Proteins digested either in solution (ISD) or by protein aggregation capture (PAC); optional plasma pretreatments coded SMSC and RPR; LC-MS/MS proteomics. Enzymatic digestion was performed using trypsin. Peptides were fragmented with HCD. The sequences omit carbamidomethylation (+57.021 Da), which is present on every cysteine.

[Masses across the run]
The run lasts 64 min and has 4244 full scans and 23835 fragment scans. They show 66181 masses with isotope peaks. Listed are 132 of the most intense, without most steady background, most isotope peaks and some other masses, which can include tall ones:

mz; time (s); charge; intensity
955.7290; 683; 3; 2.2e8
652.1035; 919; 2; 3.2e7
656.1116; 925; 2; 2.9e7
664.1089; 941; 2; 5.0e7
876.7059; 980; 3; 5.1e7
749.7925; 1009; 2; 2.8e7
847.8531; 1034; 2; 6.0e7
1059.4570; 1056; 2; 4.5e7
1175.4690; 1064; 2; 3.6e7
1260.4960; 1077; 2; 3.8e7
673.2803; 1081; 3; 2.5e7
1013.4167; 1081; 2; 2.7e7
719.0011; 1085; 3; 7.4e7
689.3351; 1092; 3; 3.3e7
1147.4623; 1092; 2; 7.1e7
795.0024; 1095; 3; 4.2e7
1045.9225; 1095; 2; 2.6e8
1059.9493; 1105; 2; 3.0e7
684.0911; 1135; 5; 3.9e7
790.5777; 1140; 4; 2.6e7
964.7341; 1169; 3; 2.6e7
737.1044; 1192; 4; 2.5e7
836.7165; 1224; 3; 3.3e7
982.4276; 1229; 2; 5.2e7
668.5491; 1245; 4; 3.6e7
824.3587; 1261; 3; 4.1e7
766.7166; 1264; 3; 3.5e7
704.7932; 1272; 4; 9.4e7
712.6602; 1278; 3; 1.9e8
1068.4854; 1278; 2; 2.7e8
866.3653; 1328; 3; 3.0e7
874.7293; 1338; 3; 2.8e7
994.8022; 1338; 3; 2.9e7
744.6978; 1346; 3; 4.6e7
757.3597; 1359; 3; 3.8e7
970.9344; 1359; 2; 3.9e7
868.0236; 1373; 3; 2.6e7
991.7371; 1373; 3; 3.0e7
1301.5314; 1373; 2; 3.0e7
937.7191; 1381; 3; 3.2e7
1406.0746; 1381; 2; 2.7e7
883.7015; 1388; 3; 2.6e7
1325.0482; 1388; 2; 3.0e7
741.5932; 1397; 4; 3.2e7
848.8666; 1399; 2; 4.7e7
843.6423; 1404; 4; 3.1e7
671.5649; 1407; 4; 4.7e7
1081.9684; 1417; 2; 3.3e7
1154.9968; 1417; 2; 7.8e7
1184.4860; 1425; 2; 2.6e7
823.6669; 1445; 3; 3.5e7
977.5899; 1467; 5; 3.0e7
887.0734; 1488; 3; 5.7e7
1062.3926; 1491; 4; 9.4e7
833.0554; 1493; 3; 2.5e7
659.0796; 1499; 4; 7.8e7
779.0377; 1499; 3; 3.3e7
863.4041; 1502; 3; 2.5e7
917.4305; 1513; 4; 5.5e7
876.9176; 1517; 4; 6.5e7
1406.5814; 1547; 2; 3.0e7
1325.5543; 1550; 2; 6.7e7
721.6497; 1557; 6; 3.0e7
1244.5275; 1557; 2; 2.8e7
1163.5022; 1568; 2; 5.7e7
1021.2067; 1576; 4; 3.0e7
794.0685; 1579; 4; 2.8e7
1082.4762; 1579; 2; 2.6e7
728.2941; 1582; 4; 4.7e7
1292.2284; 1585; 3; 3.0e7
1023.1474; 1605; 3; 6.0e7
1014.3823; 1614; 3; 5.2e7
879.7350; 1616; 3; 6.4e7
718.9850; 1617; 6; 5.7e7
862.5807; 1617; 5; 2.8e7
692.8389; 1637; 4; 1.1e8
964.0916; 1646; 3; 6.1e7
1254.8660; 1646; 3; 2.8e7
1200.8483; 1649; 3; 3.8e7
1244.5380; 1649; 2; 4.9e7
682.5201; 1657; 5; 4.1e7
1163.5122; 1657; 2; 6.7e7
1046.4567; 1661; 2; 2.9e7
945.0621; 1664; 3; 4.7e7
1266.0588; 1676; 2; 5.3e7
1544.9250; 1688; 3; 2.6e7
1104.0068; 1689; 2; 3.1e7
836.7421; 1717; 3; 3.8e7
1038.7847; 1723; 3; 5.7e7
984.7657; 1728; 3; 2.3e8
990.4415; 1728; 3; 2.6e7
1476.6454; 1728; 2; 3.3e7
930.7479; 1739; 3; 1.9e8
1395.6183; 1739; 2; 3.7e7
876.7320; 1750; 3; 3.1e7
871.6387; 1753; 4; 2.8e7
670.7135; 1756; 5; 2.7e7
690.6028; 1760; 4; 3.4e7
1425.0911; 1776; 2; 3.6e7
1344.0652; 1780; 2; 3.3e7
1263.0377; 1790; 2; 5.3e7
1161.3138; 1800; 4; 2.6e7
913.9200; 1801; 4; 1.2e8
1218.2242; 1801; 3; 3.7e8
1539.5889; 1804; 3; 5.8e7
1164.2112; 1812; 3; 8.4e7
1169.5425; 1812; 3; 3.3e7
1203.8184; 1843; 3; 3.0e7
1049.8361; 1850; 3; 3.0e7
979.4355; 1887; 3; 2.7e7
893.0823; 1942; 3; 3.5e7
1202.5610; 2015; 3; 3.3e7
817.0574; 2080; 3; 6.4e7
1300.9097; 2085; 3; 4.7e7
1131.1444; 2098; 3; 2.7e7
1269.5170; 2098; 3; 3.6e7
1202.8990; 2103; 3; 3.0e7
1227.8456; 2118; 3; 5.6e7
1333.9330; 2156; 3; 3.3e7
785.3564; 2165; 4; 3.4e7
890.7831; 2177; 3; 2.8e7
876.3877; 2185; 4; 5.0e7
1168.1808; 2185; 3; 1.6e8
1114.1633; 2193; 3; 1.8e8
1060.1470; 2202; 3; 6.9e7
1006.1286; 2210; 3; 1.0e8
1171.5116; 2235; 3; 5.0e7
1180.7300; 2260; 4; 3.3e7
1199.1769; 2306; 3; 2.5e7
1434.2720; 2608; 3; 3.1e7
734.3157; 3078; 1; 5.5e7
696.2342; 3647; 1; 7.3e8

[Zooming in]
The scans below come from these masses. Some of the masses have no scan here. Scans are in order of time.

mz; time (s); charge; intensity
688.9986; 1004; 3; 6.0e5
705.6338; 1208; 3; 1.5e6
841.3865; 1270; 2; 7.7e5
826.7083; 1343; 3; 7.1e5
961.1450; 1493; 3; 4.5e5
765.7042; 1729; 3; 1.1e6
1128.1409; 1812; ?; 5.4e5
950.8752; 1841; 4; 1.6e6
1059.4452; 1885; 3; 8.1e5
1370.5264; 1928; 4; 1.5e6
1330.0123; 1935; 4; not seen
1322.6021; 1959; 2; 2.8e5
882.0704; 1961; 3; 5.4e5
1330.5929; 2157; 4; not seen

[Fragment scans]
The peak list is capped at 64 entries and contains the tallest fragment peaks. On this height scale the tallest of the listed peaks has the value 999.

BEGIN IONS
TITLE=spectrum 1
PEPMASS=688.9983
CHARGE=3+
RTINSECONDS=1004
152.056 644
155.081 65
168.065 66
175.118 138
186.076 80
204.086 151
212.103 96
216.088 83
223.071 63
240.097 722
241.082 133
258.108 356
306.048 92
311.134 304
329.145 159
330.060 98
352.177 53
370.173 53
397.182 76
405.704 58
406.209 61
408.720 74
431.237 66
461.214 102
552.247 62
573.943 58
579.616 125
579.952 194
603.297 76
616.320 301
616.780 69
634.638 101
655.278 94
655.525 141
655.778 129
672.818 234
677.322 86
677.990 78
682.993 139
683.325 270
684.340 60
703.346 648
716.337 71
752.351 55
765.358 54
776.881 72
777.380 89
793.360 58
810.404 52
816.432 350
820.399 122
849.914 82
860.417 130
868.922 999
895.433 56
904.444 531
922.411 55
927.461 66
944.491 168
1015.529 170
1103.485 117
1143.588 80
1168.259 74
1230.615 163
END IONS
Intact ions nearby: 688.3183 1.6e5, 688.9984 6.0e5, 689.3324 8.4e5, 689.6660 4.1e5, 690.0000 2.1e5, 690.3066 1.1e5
Proposed peptide: EQAPSGQHSQAQLSGQQQR (0.99)
Explained peaks:
  175.12 y1
  431.24 y3
  616.32 y5
  703.35 y6
  352.18 y6²⁺
  816.43 y7
  408.72 y7²⁺
  944.49 y8
  1015.53 y9
  1143.59 y10
  1230.62 y11
  684.34 y12²⁺
  776.88 y14²⁺
  820.40 y15²⁺
  868.92 y16²⁺
  579.62 y16³⁺
  904.44 y17²⁺
  603.30 y17³⁺
  258.11 b2
  329.15 b3
  927.46 y8-NH3
  860.42 y16-NH3²⁺
  895.43 y17-H2O²⁺
  240.10 b2-H2O
  241.08 b2-NH3
  311.13 b3-H2O
  552.25 b6-H2O
  1103.49 b11-H2O
  672.82 b13-H2O²⁺
  716.34 b14-H2O²⁺
  682.99 parent-H2O³⁺
  683.33 parent-NH3³⁺
  370.17 int(PSGQ)
  579.95 y16³⁺ M+1
  777.38 y14²⁺ M+1

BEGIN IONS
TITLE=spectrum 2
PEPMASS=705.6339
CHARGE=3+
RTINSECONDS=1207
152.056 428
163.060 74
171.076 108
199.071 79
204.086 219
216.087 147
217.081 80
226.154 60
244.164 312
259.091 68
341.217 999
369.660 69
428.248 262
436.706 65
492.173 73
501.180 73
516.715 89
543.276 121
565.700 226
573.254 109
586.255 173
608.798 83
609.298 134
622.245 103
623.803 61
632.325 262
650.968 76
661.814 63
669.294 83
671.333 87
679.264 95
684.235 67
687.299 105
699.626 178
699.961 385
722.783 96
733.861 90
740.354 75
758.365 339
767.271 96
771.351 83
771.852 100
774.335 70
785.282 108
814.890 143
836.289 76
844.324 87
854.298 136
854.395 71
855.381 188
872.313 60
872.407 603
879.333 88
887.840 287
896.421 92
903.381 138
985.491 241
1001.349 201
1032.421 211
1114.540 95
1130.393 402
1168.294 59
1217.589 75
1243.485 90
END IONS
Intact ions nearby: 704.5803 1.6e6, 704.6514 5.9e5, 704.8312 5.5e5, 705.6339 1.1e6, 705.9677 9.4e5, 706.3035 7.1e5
Proposed peptide: RSAS(ph)SDTSEELNSQDSPPK (0.40); RSASS(ph)DTSEELNSQDSPPK (0.30); RS(ph)ASSDTSEELNSQDSPPK (0.25)
Explained peaks (best match):
  244.16 y2
  341.22 y3
  428.25 y4
  543.28 y5
  671.33 y6
  758.37 y7
  872.41 y8
  436.71 y8²⁺
  985.49 y9
  1114.54 y10
  684.24 b6
  785.28 b7
  872.31 b8
  1001.35 b9
  501.18 b9²⁺
  1130.39 b10
  565.70 b10²⁺
  1243.49 b11
  622.25 b11²⁺
  679.26 b12²⁺
  722.78 b13²⁺
  844.32 b15²⁺
  887.84 b16²⁺
  226.15 y2-H2O
  740.35 y7-H2O
  854.40 y8-H2O
  855.38 y8-NH3
  586.26 b6-H3PO4
  687.30 b7-H3PO4
  767.27 b7-H2O
  774.34 b8-H3PO4
  854.30 b8-H2O
  903.38 b9-H3PO4
  492.17 b9-H2O²⁺
  1032.42 b10-H3PO4
  516.72 b10-H3PO4²⁺
  573.25 b11-H3PO4²⁺
  879.33 b16-NH3²⁺
  699.63 parent-H2O³⁺
  699.96 parent-NH3³⁺
  199.07 int(DT-H2O)
  217.08 int(DT)
  259.09 int(EE)

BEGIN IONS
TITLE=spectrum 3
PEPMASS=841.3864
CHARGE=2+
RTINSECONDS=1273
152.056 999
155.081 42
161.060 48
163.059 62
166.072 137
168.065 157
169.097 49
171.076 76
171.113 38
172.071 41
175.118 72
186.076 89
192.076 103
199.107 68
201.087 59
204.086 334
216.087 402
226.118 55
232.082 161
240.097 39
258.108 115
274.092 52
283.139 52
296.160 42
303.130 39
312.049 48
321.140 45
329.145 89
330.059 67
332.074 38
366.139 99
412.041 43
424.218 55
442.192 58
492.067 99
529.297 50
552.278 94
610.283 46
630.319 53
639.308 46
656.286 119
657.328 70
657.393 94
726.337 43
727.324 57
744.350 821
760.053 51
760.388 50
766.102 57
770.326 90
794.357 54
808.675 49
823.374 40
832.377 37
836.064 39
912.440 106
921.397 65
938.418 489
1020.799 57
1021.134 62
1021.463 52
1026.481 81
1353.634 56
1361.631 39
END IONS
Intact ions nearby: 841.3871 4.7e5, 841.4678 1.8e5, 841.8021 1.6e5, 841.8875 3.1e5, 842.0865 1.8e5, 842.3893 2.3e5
Proposed peptide: AGEAPTENPAPPTQQSS (0.90)
Explained peaks:
  321.14 y3
  744.35 y7
  912.44 y9
  1026.48 y10
  1353.63 y13
  258.11 b3
  329.15 b4
  656.29 b7
  770.33 b8
  938.42 b10
  1361.63 b14
  303.13 y3-H2O
  726.34 y7-H2O
  727.32 y7-NH3
  240.10 b3-H2O
  921.40 b10-NH3
  832.38 parent-H2O²⁺
  283.14 int(NPA)
  296.16 int(PPT)
  424.22 int(PPTQ)
  442.19 int(PTEN)
  552.28 int(PPTQQ)
  610.28 int(PTENPA)
  639.31 int(PPTQQS)

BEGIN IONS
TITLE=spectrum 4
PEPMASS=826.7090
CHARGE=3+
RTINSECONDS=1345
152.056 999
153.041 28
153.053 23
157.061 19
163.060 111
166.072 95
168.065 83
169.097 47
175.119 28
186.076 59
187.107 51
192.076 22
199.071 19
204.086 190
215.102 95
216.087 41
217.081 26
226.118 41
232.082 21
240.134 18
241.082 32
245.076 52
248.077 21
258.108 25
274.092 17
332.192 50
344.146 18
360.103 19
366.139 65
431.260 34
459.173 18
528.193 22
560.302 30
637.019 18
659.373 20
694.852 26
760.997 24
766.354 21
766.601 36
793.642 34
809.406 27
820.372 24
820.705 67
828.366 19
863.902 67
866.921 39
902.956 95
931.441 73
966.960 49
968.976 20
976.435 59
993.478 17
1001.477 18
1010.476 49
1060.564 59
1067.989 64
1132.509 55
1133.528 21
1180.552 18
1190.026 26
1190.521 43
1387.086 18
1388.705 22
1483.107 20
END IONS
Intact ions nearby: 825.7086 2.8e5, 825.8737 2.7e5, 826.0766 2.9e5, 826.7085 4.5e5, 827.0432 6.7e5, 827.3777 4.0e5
Proposed peptide: VDEDSAEDTQSNDGKEVVEVGQK (0.99)
Explained peaks:
  332.19 y3
  431.26 y4
  560.30 y5
  659.37 y6
  1388.71 y13
  694.85 y13²⁺
  809.41 y15²⁺
  866.92 y16²⁺
  931.44 y17²⁺
  966.96 y18²⁺
  1010.48 y19²⁺
  1067.99 y20²⁺
  1132.51 y21²⁺
  1190.03 y22²⁺
  215.10 b2
  344.15 b3
  459.17 b4
  1001.48 y19-H2O²⁺
  528.19 b5-H2O
  187.11 a2
  820.71 parent-H2O³⁺
  360.10 int(DED)
  1190.52 y22²⁺ M+1

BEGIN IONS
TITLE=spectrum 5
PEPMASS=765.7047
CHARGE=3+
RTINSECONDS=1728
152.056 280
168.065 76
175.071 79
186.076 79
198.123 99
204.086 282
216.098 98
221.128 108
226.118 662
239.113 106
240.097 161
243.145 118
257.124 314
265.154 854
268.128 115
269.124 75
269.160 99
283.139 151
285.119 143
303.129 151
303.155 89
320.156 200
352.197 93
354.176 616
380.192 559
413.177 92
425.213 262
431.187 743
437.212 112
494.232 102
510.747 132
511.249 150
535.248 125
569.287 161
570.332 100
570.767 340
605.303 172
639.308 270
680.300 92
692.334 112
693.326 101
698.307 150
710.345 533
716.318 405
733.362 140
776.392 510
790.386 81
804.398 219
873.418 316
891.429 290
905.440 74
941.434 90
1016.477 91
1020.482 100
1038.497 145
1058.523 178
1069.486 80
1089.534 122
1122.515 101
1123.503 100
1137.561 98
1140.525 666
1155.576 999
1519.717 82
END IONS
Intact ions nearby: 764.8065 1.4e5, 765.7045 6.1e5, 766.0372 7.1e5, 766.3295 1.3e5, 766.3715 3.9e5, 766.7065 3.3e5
Proposed peptide: SSQQPSTPQQAPPGQPQQGTFV (0.90)
Explained peaks:
  265.15 y2
  776.39 y7
  1058.52 y10
  1155.58 y11
  175.07 b2
  303.13 b3
  431.19 b4
  716.32 b7
  941.43 b9
  1069.49 b10
  1140.53 b11
  1519.72 b15
  1137.56 y11-H2O
  285.12 b3-H2O
  413.18 b4-H2O
  698.31 b7-H2O
  1122.52 b11-H2O
  1123.50 b11-NH3
  283.14 int(PGQ)
  354.18 int(QQP)
  380.19 int(PPGQ)
  425.21 int(PQQA)
  511.25 int(PSTPQ)
  605.30 int(PPGQPQ)
  639.31 int(PSTPQQ)

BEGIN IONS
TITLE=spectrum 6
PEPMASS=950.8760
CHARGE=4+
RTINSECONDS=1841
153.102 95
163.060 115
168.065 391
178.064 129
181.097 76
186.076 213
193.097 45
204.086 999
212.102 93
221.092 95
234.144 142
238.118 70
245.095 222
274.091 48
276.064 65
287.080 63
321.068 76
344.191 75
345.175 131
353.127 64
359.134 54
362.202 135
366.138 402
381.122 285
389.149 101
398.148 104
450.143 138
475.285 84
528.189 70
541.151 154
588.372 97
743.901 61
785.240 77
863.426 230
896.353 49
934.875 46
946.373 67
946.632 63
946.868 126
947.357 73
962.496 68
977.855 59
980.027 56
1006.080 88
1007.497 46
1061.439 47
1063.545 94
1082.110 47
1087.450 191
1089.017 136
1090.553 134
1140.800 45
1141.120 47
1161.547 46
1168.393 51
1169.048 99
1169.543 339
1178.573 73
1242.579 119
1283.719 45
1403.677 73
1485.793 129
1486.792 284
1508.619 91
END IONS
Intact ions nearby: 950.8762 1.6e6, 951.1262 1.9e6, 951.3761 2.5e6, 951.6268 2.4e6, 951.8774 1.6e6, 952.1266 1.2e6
Proposed peptide: YGCCPM(ox)PNATCCSDHLHCCPQDTVCDLIQSK (0.90)
Explained peaks:
  234.14 y2
  362.20 y3
  475.29 y4
  588.37 y5
  863.43 y7
  962.50 y8
  1063.55 y9
  1178.57 y10
  1403.68 y12
  1508.62 y25²⁺
  1006.08 y25³⁺
  1087.45 y27³⁺
  1140.80 y28³⁺
  221.09 b2
  381.12 b3
  541.15 b4
  785.24 b6
  980.03 b24³⁺
  344.19 y3-H2O
  345.18 y3-NH3
  1161.55 y10-NH3
  193.10 a2
  353.13 a3
  934.88 parent-CH4SO⁴⁺
  946.37 parent-H2O⁴⁺
  389.15 int(CDL)
  946.63 parent-H2O⁴⁺ M+1

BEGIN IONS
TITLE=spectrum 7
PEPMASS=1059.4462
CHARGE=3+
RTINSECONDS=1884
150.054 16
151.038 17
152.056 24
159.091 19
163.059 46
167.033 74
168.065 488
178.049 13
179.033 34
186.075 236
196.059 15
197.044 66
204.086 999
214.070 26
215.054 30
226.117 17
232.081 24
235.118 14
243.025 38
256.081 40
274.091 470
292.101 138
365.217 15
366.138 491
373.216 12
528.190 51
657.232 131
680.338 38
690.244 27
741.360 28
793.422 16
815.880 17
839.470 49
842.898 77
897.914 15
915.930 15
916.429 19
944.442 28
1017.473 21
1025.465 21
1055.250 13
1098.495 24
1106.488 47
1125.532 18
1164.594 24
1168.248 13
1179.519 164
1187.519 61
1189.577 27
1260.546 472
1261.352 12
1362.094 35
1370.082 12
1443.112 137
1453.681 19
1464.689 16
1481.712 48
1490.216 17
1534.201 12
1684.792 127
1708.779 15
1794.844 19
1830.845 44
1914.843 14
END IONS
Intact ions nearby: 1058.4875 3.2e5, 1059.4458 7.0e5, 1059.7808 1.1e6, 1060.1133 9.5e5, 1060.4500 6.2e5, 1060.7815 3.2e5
Proposed peptide: NKN(HexNAc3Hex4Fuc1NeuAc1)CTAIWEAFK (0.90)
Explained peaks:
  365.22 y3
  680.34 y5
  793.42 y6
  1125.53 y9
  226.12 b2-NH3
  168.07 HexNAc-2H2O oxonium
  186.08 HexNAc-H2O oxonium
  204.09 HexNAc oxonium
  274.09 NeuAc-H2O oxonium
  292.10 NeuAc oxonium
  366.14 HexHexNAc oxonium
  528.19 Hex2HexNAc oxonium
  657.23 HexHexNAcNeuAc oxonium
  741.36 Y0²⁺
  842.90 Y1²⁺
  915.93 Y1+Fuc²⁺
  944.44 Y2²⁺
  1017.47 Y2+Fuc²⁺
  1025.47 Y3²⁺
  1106.49 Y4²⁺
  1187.52 Y5²⁺
  1481.71 Y0
  1684.79 Y1
  1830.85 Y1+Fuc
  159.09 immonium W
  916.43 Y1+Fuc²⁺ M+1

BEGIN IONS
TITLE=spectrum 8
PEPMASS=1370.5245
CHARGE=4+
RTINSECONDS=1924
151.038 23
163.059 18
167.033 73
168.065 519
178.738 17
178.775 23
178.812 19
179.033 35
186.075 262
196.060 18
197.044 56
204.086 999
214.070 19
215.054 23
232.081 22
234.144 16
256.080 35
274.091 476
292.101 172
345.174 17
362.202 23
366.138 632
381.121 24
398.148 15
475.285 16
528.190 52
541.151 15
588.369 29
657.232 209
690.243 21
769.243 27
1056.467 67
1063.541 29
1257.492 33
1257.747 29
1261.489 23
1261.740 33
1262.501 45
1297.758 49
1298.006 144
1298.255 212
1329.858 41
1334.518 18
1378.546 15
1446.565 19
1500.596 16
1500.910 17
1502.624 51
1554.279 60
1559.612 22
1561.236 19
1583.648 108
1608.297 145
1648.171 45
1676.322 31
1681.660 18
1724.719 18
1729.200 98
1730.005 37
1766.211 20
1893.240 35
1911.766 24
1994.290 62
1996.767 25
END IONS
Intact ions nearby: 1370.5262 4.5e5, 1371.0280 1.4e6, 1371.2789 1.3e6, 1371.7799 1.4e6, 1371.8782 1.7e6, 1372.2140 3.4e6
Proposed peptide: YGCCPMPN(HexNAc3Hex4Fuc1NeuAc1)ATCCSDHLHCCPQDTVCDLIQSK (0.90)
Explained peaks:
  234.14 y2
  362.20 y3
  475.29 y4
  588.37 y5
  1063.54 y9
  381.12 b3
  541.15 b4
  769.24 b6
  345.17 y3-NH3
  168.07 HexNAc-2H2O oxonium
  186.08 HexNAc-H2O oxonium
  204.09 HexNAc oxonium
  274.09 NeuAc-H2O oxonium
  292.10 NeuAc oxonium
  366.14 HexHexNAc oxonium
  528.19 Hex2HexNAc oxonium
  657.23 HexHexNAcNeuAc oxonium
  1329.86 Y1³⁺
  1378.55 Y1+Fuc³⁺
  1559.61 Y5³⁺
  1994.29 Y1²⁺

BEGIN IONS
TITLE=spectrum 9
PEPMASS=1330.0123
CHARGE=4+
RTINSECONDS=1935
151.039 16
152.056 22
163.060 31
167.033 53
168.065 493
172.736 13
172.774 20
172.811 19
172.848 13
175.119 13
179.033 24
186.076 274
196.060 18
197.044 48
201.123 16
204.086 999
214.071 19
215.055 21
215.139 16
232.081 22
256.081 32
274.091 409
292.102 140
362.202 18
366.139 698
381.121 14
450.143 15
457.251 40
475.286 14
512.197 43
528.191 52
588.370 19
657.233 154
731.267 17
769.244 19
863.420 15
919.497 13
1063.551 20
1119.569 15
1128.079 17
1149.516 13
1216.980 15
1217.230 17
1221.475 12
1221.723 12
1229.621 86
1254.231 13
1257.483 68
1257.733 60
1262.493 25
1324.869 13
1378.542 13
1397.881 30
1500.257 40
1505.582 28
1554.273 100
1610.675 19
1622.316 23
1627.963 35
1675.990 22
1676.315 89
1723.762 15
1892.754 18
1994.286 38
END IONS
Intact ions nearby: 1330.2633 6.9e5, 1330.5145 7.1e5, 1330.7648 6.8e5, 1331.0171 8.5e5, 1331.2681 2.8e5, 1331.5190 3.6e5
Proposed peptide: YGCCPMPN(HexNAc3Hex3Fuc1NeuAc1)ATCCSDHLHCCPQDTVCDLIQSK (0.90)
Explained peaks:
  362.20 y3
  475.29 y4
  588.37 y5
  863.42 y7
  1063.55 y9
  381.12 b3
  769.24 b6
  168.07 HexNAc-2H2O oxonium
  186.08 HexNAc-H2O oxonium
  204.09 HexNAc oxonium
  274.09 NeuAc-H2O oxonium
  292.10 NeuAc oxonium
  366.14 HexHexNAc oxonium
  512.20 HexHexNAcFuc oxonium
  528.19 Hex2HexNAc oxonium
  657.23 HexHexNAcNeuAc oxonium
  1378.54 Y1+Fuc³⁺
  1505.58 Y4³⁺
  1892.75 Y0²⁺
  1994.29 Y1²⁺
  201.12 int(TV)

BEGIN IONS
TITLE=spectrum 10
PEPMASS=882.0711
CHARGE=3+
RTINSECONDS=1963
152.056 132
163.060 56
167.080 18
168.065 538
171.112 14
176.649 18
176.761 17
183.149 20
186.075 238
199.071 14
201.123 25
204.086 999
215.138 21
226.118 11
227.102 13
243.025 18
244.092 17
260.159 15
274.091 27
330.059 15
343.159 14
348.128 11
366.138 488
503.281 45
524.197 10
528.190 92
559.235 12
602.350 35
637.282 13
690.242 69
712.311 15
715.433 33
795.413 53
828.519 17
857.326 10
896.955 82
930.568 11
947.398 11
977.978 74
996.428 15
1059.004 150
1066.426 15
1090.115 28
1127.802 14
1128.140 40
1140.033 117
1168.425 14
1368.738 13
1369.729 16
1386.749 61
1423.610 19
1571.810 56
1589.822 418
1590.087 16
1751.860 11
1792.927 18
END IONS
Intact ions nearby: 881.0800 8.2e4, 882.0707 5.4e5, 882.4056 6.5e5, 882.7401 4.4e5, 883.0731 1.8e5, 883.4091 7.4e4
Proposed peptide: EVN(HexNAc3Hex4)DTLLVNELK (0.90)
Explained peaks:
  503.28 y4
  602.35 y5
  715.43 y6
  828.52 y7
  343.16 b3
  559.24 b5
  201.12 a2
  168.07 HexNAc-2H2O oxonium
  186.08 HexNAc-H2O oxonium
  204.09 HexNAc oxonium
  366.14 HexHexNAc oxonium
  528.19 Hex2HexNAc oxonium
  795.41 Y1²⁺
  896.96 Y2²⁺
  977.98 Y3²⁺
  1059.00 Y4²⁺
  1140.03 Y5²⁺
  1386.75 Y0
  1589.82 Y1
  215.14 int(TL)
  244.09 int(NE)

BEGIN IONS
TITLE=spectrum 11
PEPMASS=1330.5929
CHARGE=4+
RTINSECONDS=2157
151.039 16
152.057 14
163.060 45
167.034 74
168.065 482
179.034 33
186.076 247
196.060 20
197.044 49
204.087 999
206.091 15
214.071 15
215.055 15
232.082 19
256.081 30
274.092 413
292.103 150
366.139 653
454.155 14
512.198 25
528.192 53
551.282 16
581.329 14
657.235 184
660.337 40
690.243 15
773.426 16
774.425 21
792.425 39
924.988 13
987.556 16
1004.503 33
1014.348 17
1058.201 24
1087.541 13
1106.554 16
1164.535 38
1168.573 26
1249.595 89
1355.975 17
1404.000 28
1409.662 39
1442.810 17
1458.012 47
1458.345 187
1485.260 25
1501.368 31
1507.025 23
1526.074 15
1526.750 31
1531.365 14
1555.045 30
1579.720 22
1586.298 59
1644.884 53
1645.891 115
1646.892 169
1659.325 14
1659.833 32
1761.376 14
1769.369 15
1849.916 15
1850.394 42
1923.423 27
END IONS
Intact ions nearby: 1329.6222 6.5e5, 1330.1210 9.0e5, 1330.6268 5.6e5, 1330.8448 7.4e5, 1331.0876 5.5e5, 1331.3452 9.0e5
Proposed peptide: not identified

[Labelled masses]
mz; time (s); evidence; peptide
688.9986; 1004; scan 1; EQAPSGQHSQAQLSGQQQR
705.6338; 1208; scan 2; RSAS(ph)SDTSEELNSQDSPPK (site uncertain)
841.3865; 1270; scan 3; AGEAPTENPAPPTQQSS
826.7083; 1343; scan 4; VDEDSAEDTQSNDGKEVVEVGQK
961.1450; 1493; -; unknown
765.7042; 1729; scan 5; SSQQPSTPQQAPPGQPQQGTFV
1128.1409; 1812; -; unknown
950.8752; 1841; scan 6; YGCCPM(ox)PNATCCSDHLHCCPQDTVCDLIQSK
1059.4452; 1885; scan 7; NKN(HexNAc3Hex4Fuc1NeuAc1)CTAIWEAFK
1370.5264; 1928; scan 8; YGCCPMPN(HexNAc3Hex4Fuc1NeuAc1)ATCCSDHLHCCPQDTVCDLIQSK
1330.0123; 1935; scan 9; YGCCPMPN(HexNAc3Hex3Fuc1NeuAc1)ATCCSDHLHCCPQDTVCDLIQSK
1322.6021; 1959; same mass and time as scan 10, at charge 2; EVN(HexNAc3Hex4)DTLLVNELK
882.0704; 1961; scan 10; EVN(HexNAc3Hex4)DTLLVNELK
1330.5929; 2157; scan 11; unknown